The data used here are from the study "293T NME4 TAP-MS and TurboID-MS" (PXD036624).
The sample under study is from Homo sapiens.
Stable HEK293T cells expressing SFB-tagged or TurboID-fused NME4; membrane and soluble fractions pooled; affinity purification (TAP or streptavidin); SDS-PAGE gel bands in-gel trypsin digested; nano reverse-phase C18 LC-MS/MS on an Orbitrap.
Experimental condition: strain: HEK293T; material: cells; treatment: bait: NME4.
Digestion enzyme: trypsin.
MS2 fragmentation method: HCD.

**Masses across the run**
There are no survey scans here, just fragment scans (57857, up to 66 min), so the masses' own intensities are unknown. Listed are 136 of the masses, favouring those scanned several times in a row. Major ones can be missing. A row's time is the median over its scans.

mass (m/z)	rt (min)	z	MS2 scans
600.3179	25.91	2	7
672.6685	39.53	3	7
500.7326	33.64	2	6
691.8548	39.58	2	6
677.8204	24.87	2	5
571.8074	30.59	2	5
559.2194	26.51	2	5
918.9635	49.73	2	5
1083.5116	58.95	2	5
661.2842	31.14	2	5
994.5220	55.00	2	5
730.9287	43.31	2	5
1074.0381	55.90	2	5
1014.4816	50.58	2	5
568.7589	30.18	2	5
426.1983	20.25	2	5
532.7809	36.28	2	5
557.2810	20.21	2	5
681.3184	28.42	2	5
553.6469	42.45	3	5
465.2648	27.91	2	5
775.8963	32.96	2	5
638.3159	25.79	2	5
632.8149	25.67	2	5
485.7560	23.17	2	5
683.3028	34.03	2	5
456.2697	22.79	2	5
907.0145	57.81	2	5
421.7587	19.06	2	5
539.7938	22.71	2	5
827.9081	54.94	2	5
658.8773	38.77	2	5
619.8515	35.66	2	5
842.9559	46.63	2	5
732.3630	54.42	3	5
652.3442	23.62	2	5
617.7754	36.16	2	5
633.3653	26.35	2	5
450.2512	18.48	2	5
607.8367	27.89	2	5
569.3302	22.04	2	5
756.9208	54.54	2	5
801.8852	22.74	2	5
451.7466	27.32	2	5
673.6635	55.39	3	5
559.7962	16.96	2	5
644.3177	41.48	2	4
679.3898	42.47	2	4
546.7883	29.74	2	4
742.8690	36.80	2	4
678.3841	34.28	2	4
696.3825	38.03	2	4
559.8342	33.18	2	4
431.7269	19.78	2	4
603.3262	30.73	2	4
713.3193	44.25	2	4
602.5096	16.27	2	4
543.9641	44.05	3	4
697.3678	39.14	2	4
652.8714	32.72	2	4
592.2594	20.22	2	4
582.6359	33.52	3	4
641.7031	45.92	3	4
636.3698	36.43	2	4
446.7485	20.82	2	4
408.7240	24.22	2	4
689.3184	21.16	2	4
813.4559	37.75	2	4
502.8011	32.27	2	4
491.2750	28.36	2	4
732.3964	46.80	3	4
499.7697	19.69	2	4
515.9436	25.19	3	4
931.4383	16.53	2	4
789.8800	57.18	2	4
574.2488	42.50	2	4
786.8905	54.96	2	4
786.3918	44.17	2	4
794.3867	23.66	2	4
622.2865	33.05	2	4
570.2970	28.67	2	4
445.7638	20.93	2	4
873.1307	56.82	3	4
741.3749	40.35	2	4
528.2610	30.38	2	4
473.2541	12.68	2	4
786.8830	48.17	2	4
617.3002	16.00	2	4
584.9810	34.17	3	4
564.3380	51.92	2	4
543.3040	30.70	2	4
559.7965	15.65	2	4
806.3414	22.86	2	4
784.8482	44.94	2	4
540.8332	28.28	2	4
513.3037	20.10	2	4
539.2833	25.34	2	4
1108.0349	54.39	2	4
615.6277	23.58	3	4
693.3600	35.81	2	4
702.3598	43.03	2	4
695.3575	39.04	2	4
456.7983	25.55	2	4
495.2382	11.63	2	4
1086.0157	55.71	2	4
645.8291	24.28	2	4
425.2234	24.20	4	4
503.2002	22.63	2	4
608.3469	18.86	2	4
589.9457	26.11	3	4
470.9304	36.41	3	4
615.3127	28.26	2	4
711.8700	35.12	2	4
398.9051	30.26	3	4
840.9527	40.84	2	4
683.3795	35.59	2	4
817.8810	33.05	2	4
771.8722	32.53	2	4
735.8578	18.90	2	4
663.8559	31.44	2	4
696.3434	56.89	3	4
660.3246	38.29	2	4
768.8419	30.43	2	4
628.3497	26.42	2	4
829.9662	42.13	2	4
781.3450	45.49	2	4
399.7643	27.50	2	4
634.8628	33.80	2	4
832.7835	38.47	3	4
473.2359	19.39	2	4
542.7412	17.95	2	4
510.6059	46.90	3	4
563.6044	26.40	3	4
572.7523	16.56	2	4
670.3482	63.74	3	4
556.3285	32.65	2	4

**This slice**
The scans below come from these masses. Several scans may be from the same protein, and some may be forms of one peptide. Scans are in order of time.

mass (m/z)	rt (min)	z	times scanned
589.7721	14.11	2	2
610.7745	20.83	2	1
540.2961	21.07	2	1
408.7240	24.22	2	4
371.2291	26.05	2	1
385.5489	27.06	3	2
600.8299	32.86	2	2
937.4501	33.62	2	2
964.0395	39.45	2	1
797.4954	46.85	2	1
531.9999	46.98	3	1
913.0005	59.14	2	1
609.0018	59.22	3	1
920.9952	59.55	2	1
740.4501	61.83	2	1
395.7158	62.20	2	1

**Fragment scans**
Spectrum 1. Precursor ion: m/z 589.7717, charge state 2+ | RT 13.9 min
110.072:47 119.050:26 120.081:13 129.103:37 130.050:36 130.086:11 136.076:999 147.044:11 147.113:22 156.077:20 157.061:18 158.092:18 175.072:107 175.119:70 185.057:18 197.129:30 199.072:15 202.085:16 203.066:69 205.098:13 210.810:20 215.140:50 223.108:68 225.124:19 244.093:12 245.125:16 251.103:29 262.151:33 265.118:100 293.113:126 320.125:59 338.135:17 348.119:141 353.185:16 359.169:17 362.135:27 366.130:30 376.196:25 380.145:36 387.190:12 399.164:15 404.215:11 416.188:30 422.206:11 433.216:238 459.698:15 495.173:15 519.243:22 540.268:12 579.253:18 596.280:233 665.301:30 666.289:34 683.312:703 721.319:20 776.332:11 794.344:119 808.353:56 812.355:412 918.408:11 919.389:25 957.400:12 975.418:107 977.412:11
Rank 1: ELQSMADQEK
Confidence: probable, 90%
Runners-up: -
Peak assignments: 808.353 y7, 215.140 a2, 129.103 y1-H2O, 919.389 y8-NH3, 519.243 y4, 147.113 y1, 721.319 y6, 225.124 b2-H2O, 353.185 b3-H2O, 387.190 y3-NH3, 404.215 y3, 918.408 y8-H2O, 130.086 y1-NH3
Apparently also in the isolation window: DSYESYGNSR/2 at m/z 589.24, with 175.119 y1, 203.066 b2, 262.151 y2, 366.130 b3, 376.196 y3, 433.216 y4, 495.173 b4, 596.280 y5, 683.312 y6, 812.355 y7, 975.418 y8

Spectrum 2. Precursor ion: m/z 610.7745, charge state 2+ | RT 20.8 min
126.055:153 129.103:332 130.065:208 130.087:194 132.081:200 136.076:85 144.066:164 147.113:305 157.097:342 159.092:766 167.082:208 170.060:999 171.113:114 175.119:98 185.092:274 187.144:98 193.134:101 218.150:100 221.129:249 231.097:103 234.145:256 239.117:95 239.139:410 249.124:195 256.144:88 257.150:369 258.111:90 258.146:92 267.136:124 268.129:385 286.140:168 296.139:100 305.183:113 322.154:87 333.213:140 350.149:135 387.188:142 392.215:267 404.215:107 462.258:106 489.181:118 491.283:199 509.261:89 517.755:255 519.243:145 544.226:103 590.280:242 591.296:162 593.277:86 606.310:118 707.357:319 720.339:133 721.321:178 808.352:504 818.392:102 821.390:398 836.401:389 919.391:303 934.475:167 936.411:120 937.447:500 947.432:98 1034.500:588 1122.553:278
Compared with scan 1, the neutral mass is about 42.01 Da heavier. Shared peaks include that scan's y1, y3, y4, y6 and y7.
Rank 1: [+42.0106]-ELQSMADQEK
Confidence: likely, 70%
Runners-up: -
Peak assignments: 808.352 y7, 257.150 a2, 129.103 y1-H2O, 147.113 y1, 919.391 y8-NH3, 590.280 y5, 130.087 y1-NH3, 721.321 y6, 144.066 a1, 519.243 y4, 387.188 y3-NH3, 267.136 b2-H2O, 936.411 y8, 404.215 y3, 258.146 y2-H2O

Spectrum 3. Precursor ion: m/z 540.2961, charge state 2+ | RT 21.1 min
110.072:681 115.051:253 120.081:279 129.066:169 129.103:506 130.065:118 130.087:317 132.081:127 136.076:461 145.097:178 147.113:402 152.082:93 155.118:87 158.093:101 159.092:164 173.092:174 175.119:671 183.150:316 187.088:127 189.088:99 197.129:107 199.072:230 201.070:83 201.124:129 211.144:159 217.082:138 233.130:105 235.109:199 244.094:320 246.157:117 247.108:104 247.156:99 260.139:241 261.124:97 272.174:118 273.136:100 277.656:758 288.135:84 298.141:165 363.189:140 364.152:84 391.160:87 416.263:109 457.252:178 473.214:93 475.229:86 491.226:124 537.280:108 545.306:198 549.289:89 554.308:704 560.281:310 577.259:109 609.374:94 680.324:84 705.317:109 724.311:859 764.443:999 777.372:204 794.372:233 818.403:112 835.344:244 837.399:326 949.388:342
Rank 1: DTVPLPPGGAR
Confidence: probable, 90%
Runners-up: -
Peak assignments: 764.443 y8, 277.656 y6²⁺, 554.308 y6, 175.119 y1, 199.072 b2-H2O, 457.252 y5, 298.141 b3-H2O, 217.082 b2, 246.157 y2, 537.280 y6-NH3, 158.093 y1-NH3, 189.088 a2

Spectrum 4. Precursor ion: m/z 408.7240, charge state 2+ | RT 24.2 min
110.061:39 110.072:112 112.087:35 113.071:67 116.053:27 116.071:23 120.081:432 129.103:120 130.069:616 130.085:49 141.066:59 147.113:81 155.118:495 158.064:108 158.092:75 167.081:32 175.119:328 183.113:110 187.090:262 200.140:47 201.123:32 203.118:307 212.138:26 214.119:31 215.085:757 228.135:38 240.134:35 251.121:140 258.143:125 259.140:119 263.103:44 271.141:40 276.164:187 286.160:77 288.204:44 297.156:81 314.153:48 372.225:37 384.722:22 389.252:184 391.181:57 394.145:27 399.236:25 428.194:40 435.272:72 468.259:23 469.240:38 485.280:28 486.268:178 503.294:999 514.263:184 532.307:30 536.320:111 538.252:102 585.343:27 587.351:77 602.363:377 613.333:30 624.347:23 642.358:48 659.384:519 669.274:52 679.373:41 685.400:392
Rank 1: [+26.0157]-MGVNLTR
Confidence: probable, 90%
Runners-up: -
Peak assignments: 503.294 y4, 215.085 b2, 130.069 a1, 659.384 y6, 602.363 y5, 175.119 y1, 187.090 a2, 276.164 y2, 389.252 y3, 486.268 y4-NH3, 259.140 y2-NH3, 158.064 b1, 286.160 a3, 158.092 y1-NH3, 642.358 y6-NH3, 314.153 b3, 200.140 NL-CO internal, 428.194 b4, 271.141 GVN internal, 228.135 NL internal, 372.225 y3-NH3, 112.087 immonium R-NH3, 214.119 VN internal, 485.280 y4-H2O

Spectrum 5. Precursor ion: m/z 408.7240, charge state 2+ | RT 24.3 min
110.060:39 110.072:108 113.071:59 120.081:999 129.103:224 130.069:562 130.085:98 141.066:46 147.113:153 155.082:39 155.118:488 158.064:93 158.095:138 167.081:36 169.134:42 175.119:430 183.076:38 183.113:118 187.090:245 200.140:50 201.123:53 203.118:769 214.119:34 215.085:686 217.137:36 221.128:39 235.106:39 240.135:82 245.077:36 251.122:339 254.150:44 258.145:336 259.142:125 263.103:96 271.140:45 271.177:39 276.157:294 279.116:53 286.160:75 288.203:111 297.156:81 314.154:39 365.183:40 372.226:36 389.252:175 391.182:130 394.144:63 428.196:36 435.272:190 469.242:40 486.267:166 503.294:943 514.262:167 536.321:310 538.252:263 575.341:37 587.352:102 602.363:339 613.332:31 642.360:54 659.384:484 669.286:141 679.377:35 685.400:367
The same precursor as scan 4 and at about the same time. The peaks in common include that scan's b2, b3, b4, y1, y3, y4, y5 and y6.
Rank 1: [+26.0157]-MGVNLTR
Confidence: probable, 85%
Runners-up: -
Peak assignments: 503.294 y4, 215.085 b2, 130.069 a1, 659.384 y6, 175.119 y1, 602.363 y5, 187.090 a2, 389.252 y3, 486.267 y4-NH3, 158.095 y1-NH3, 259.142 y2-NH3, 158.064 b1, 286.160 a3, 642.360 y6-NH3, 271.140 GVN internal, 314.154 b3, 428.196 b4, 372.226 y3-NH3

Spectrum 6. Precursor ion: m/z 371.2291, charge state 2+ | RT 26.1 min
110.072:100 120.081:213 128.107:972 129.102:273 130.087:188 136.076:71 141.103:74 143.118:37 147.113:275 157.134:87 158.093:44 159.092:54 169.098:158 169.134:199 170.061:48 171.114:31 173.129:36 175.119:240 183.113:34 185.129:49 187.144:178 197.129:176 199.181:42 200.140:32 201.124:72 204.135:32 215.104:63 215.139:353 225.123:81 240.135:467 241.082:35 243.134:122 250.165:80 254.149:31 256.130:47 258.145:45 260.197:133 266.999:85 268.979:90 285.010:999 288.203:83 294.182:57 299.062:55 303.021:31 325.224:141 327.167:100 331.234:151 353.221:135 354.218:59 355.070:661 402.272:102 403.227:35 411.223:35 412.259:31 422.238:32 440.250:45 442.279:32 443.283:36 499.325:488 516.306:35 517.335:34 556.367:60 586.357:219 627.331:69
Rank 1: [+42.0106]-ISPAALK
Confidence: likely, 80%
Runners-up: -
Peak assignments: 128.107 a1, 499.325 y5, 240.135 PAA internal, 215.139 a2, 147.113 y1, 129.102 y1-H2O, 586.357 y6, 130.087 y1-NH3, 331.234 y3, 353.221 PAAL internal, 260.197 y2, 243.134 b2, 402.272 y4, 327.167 SPAA internal, 225.123 b2-H2O, 250.165 y5²⁺, 256.130 SPA internal, 411.223 b4

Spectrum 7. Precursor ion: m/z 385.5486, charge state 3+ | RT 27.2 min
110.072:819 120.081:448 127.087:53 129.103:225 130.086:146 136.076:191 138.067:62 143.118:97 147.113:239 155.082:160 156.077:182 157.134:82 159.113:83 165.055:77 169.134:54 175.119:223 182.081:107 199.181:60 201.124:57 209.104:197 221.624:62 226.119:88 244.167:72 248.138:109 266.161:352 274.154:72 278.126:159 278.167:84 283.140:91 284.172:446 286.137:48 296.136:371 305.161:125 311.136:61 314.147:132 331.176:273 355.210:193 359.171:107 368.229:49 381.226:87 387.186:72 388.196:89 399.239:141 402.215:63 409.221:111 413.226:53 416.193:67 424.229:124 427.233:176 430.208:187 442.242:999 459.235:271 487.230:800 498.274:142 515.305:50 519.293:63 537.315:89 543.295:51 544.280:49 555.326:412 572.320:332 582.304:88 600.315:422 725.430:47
Rank 1: GFT[-18.0106]AAGILSAHK
Confidence: likely, 80%
Runners-up: -
Peak assignments: 442.242 y4, 110.072 immonium H, 487.230 b6, 120.081 immonium F, 284.172 y2, 600.315 b7, 555.326 y5, 296.136 SAH internal, 266.161 y2-H2O, 572.320 a7, 331.176 a4, 459.235 a6, 147.113 y1, 129.103 y1-H2O, 209.104 AH internal, 355.210 y3, 430.208 b5, 155.082 T[-18.0106]A internal, 278.126 SAH-H2O internal, 130.086 y1-NH3, 424.229 y4-H2O, 409.221 LSAH internal, 359.171 b4, 283.140 T[-18.0106]AAG internal, 537.315 y5-H2O, 582.304 b7-H2O, 226.119 T[-18.0106]AA internal, 278.167 y5²⁺, 402.215 a5, 221.624 y4²⁺, 201.124 LS internal, 127.087 T[-18.0106]A-CO internal, 725.430 y7

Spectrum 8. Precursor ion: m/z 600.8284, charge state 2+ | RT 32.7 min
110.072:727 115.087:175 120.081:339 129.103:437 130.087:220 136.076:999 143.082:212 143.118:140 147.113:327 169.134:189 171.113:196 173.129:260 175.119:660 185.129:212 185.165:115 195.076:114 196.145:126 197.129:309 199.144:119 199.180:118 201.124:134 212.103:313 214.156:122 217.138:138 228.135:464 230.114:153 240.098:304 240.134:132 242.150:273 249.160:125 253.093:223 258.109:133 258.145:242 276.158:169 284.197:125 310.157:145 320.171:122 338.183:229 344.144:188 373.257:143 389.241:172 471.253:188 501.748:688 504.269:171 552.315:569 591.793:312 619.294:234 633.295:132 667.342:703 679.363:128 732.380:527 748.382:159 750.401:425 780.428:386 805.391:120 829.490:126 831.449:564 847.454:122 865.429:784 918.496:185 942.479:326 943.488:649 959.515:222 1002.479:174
Rank 1: AAVQVLDDIEK
Confidence: confident, 99%
Runners-up: -
Peak assignments: 831.449 y7, 732.380 y6, 129.103 y1-H2O, 147.113 y1, 942.479 y8-NH3, 242.150 b3, 258.145 y2-H2O, 619.294 y5, 959.515 y8, 130.087 y1-NH3, 143.082 b2, 344.144 LDD internal, 471.253 y8-H2O²⁺, 115.087 a2, 389.241 y3, 504.269 y4, 276.158 y2, 214.156 a3
Apparently also in the isolation window: QEYLDTLYR/2 at m/z 600.80, with 175.119 y1, 258.109 b2, 338.183 y2, 552.315 y4, 667.342 y5, 780.428 y6, 943.488 y7

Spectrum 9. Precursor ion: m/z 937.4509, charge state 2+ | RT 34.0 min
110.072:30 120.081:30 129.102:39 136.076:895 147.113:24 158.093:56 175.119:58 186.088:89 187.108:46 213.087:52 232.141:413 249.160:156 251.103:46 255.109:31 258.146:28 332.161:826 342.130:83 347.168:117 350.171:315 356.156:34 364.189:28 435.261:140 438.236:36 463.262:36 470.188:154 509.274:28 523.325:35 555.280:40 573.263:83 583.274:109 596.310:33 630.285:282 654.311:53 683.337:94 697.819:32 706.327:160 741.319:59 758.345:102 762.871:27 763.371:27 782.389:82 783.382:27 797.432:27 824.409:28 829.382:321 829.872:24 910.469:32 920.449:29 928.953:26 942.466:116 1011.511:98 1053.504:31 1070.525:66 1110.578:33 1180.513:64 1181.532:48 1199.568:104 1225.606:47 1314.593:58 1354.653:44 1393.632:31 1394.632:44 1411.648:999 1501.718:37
Rank 1: VSYIPDEQIAQGPEN[+0.9840]GR
Confidence: confident, 99%
Runners-up: -
Peak assignments: 1411.648 y13, 136.076 immonium Y, 332.161 b3-H2O, 232.141 y2, 829.382 y8, 350.171 b3, 630.285 y6, 706.327 y13²⁺, 470.188 PDEQ internal, 347.168 y3, 942.466 y9, 583.274 PDEQI internal, 1199.568 y11, 758.345 y7, 186.088 QG internal, 342.130 PDE internal, 573.263 y5, 1070.525 y10, 741.319 y7-NH3, 1314.593 y12, 175.119 y1, 158.093 y1-NH3, 654.311 PDEQIA internal, 213.087 PD internal, 187.108 b2, 251.103 SY internal, 1394.632 y13-NH3, 697.819 y13-NH3²⁺, 1393.632 y13-H2O, 1053.504 y10-NH3, 364.189 SYI internal, 763.371 y14²⁺ isotope, 762.871 y14²⁺

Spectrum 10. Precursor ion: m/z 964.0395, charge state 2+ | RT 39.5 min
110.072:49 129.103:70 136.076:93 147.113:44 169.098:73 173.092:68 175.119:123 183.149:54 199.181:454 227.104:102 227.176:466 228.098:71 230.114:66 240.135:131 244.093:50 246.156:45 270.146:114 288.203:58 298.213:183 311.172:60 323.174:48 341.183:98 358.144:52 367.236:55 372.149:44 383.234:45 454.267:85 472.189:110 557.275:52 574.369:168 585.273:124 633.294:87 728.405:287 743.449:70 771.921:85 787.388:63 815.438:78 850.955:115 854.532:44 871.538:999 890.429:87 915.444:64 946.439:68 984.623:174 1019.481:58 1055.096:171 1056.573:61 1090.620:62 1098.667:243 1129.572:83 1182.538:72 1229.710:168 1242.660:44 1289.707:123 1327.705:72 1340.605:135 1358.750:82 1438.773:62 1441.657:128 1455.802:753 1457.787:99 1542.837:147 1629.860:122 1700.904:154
Rank 1: IIASSPEMNLPTVSALRK
Confidence: confident, 99%
Runners-up: -
Peak assignments: 871.538 y8, 1455.802 y13, 227.176 b2, 199.181 a2, 728.405 y13²⁺, 1098.667 y10, 298.213 b3, 984.623 y9, 574.369 y5, 1229.710 y11, 1700.904 y16, 1542.837 y14, 585.273 PEMNL internal, 1629.860 y15, 850.955 y16²⁺, 472.189 PEMN internal, 227.104 PE internal, 771.921 y14²⁺, 454.267 b5-H2O, 1358.750 y12, 815.438 y15²⁺, 129.103 y1-H2O, 1438.773 y13-NH3, 367.236 b4-H2O, 358.144 PEM internal, 147.113 y1

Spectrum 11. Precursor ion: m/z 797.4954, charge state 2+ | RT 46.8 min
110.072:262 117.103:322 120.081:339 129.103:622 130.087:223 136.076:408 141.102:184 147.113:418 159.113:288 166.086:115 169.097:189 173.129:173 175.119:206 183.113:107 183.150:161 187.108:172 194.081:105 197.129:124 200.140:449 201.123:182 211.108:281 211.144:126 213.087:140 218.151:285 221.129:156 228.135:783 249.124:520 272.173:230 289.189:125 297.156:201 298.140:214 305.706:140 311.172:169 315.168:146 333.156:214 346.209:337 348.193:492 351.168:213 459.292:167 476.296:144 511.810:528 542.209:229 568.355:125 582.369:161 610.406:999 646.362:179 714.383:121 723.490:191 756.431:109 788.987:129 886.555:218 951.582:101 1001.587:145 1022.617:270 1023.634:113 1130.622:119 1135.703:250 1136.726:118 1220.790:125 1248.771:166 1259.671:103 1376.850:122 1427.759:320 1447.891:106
Rank 1: RLAIQLGAQALLGAAK
Confidence: confident, 99%
Runners-up: -
Peak assignments: 129.103 y1-H2O, 511.810 b10²⁺, 200.140 y2-H2O, 147.113 y1, 346.209 y4, 218.151 y2, 1022.617 b10, 1135.703 b11, 130.087 y1-NH3, 201.123 y2-NH3, 459.292 y5, 1248.771 b12, 582.369 b5, 476.296 b9²⁺, 788.987 precursor-NH3²⁺, 568.355 b11²⁺, 289.189 y3, 1220.790 a12, 1376.850 b14, 1447.891 b15, 951.582 b9

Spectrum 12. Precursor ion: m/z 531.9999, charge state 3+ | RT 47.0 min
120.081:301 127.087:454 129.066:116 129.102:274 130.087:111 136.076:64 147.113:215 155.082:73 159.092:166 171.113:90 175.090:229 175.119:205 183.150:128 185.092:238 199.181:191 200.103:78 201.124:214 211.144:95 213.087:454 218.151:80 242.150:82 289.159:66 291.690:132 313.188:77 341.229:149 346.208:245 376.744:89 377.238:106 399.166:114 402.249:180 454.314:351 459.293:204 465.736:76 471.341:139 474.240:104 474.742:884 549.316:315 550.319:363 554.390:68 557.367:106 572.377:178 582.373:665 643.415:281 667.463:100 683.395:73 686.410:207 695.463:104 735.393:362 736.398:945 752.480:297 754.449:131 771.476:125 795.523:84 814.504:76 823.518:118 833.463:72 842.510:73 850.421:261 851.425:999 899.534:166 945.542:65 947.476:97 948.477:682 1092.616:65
The same neutral mass as scan 11, in a different charge state and at about the same time. Recurring here: that scan's b5, y1, y2, y4 and y5.
Rank 1: RLAIQLGAQALLGAAK
Confidence: confident, 99%
Runners-up: -
Peak assignments: 582.373 b5, 127.087 b2-NH3²⁺, 454.314 b4, 752.480 b7, 643.415 y7, 129.102 y1-H2O, 346.208 y4, 147.113 y1, 201.124 y2-NH3, 459.293 y5, 572.377 y6, 899.534 y10, 341.229 b3, 291.690 b5²⁺, 754.449 y8-NH3, 771.476 y8, 823.518 b8, 130.087 y1-NH3, 695.463 b6, 667.463 a6, 376.744 b7²⁺, 795.523 a8, 242.150 LGA internal, 218.151 y2, 200.103 GAA internal, 313.188 AIQ internal, 842.510 y9

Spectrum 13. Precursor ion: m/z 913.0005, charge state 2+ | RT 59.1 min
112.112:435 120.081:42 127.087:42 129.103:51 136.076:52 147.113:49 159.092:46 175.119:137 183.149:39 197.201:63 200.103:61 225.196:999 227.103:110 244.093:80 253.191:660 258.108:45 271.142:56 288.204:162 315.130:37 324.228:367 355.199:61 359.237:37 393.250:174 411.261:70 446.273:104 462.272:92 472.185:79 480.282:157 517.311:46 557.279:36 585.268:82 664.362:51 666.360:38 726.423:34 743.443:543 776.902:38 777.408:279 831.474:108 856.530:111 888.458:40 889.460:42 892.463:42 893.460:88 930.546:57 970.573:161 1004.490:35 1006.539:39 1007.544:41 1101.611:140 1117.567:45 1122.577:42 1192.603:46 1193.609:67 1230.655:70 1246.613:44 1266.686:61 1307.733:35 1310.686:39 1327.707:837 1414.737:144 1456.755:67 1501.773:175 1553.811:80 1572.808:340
Rank 1: [+26.0157]-IIASSPEMNLPTVSALR
Confidence: probable, 85%
Runners-up: -
Peak assignments: 225.196 a2, 1327.707 y12, 253.191 b2, 743.443 y7, 112.112 a1, 324.228 b3, 1572.808 y15, 1501.773 y14, 393.250 b4-H2O, 288.204 y2, 970.573 y9, 480.282 b5-H2O, 1414.737 y13, 1101.611 y10, 175.119 y1, 856.530 y8, 227.103 PE internal, 446.273 y4, 585.268 PEMNL internal, 472.185 PEMN internal, 1230.655 y11, 411.261 b4, 664.362 y12²⁺, 1310.686 y12-NH3, 359.237 y3, 726.423 y7-NH3

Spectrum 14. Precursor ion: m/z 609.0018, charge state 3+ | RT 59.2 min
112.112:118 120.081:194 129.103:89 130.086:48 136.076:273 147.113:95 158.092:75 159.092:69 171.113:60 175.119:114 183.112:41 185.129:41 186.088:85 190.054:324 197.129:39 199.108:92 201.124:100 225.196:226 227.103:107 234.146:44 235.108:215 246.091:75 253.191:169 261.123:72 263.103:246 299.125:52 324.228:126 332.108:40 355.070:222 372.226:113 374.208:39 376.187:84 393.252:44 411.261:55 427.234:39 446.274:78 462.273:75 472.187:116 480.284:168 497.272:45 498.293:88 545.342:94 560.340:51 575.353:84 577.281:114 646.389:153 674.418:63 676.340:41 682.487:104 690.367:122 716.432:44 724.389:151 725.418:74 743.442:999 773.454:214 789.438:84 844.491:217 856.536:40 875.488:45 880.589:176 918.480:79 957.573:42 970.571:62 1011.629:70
The same neutral mass as scan 13, in a different charge state and at about the same time. The peaks in common include scan 13's b2, b3, b4, y1, y4, y7 and y9.
Rank 1: [+26.0157]-IIASSPEMNLPTVSALR
Confidence: probable, 85%
Runners-up: -
Peak assignments: 743.442 y7, 225.196 a2, 253.191 b2, 480.284 b5-H2O, 646.389 y6, 724.389 b7, 324.228 b3, 112.112 a1, 472.187 PEMN internal, 175.119 y1, 372.226 y7²⁺, 545.342 y5, 498.293 b5, 446.274 y4, 158.092 y1-NH3, 970.571 y9, 411.261 b4, 393.252 b4-H2O

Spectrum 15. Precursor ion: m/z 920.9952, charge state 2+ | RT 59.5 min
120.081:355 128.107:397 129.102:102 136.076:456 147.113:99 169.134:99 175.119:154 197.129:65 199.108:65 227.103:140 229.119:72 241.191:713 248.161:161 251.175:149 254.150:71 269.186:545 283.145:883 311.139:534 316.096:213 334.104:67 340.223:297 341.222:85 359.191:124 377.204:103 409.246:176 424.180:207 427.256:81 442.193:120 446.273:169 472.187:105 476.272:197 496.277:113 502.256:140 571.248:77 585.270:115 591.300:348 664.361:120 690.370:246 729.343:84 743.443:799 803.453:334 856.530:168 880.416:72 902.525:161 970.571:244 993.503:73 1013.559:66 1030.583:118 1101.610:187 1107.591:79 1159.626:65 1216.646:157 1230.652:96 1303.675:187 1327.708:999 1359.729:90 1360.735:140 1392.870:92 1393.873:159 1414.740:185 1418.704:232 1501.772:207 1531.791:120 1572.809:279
Compared with scan 13, this peptide measures about 15.99 Da heavier. Shared peaks include that scan's y9, y10, y11, y12, y12²⁺, y13, y14 and y15. Moved by the same mass: that scan's b2 to 269.186, b3 to 340.223, b4 to 427.256.
Rank 1: [+42.0106]-IIASSPEMNLPTVSALR
Confidence: likely, 70%
Runners-up: -
Peak assignments: 1327.708 y12, 743.443 y7, 241.191 a2, 269.186 b2, 128.107 a1, 340.223 b3, 1572.809 y15, 970.571 y9, 1501.772 y14, 1101.610 y10, 1414.740 y13, 409.246 b4-H2O, 446.273 y4, 856.530 y8, 175.119 y1, 251.175 b2-H2O, 227.103 PE internal, 359.191 IASS internal, 664.361 y12²⁺, 585.270 PEMNL internal, 496.277 b5-H2O, 472.187 PEMN internal, 1230.652 y11, 427.256 b4, 199.108 PT internal

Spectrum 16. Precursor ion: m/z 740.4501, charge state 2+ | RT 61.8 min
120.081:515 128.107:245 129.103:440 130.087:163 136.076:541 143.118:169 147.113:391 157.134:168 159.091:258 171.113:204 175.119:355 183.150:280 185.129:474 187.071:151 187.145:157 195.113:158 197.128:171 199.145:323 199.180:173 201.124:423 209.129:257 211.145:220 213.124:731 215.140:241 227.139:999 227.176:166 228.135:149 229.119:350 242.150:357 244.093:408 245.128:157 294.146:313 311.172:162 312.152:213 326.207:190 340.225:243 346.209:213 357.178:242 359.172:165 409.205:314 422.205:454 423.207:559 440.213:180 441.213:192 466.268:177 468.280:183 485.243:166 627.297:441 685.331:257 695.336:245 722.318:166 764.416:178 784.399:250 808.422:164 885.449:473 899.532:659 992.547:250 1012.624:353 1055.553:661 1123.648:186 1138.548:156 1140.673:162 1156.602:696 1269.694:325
Rank 1: [+42.0106]-LAIQLGAQALLGAAK
Confidence: unlikely, 35%
Runners-up: -
Peak assignments: 227.139 b2, 899.532 y10, 129.103 y1-H2O, 201.124 y2-NH3, 147.113 y1, 242.150 LGA internal, 1012.624 y11, 199.145 a2, 209.129 b2-H2O, 128.107 a1, 340.225 b3, 346.209 y4, 1123.648 y12-NH3, 468.280 b4, 130.087 y1-NH3, 1140.673 y12

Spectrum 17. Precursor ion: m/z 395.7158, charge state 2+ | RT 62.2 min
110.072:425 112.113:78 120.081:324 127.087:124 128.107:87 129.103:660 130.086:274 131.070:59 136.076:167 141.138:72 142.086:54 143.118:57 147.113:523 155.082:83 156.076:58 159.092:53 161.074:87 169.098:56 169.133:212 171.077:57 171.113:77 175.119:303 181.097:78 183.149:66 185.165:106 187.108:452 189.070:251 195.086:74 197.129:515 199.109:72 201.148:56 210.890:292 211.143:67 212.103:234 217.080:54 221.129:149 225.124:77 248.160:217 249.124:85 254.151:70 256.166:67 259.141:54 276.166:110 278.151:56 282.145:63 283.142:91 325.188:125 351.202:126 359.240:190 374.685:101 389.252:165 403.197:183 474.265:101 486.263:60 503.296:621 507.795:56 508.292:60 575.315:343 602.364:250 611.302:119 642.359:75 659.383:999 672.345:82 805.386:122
Relative to scan 4, the neutral mass is about 26.02 Da lighter. The peaks in common include scan 4's y1, y2, y3, y4, y5 and y6. Shifted by that mass: scan 4's b2 to 189.070.
Rank 1: MGVNLTR
Confidence: confident, 99%
Runners-up: -
Peak assignments: 659.383 y6, 503.296 y4, 175.119 y1, 189.070 b2, 602.364 y5, 389.252 y3, 276.166 y2, 161.074 a2, 642.359 y6-NH3, 486.263 y4-NH3, 259.141 y2-NH3

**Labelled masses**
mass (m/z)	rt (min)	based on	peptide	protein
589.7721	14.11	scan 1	ELQSMADQEK	PYCR2
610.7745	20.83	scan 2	[+42.0106]-ELQSMADQEK (uncertain)	PYCR2, if the peptide is right
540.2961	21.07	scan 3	DTVPLPPGGAR	PCK2
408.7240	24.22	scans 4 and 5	[+26.0157]-MGVNLTR	PYCR2
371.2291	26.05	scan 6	[+42.0106]-ISPAALK (uncertain)	PYCR2, if the peptide is right
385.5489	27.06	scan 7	GFT[-18.0106]AAGILSAHK (uncertain)	PYCR2, if the peptide is right
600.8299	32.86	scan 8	AAVQVLDDIEK	MMUT
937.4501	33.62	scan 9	VSYIPDEQIAQGPEN[+0.9840]GR	IGF2BP1
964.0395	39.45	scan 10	IIASSPEMNLPTVSALRK	PYCR2
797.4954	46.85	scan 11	RLAIQLGAQALLGAAK	PYCR2
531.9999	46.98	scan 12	RLAIQLGAQALLGAAK	PYCR2
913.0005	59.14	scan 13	[+26.0157]-IIASSPEMNLPTVSALR	PYCR2
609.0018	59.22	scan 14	[+26.0157]-IIASSPEMNLPTVSALR	PYCR2
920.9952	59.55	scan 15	[+42.0106]-IIASSPEMNLPTVSALR (uncertain)	PYCR2, if the peptide is right
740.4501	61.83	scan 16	[+42.0106]-LAIQLGAQALLGAAK (only a guess)	PYCR2, if the peptide is right
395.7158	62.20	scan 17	MGVNLTR	PYCR2

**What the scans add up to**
- Scans 1, 4, 5, 10, 11, 12, 13, 14 and 17: 5 peptides of Pyrroline-5-carboxylate reductase 2 (PYCR2, Q96C36). These scans cover residues 30-54, 200-215 and 267-276 of its 320 residues. Scans 2, 6, 7, 15 and 16 may belong here too.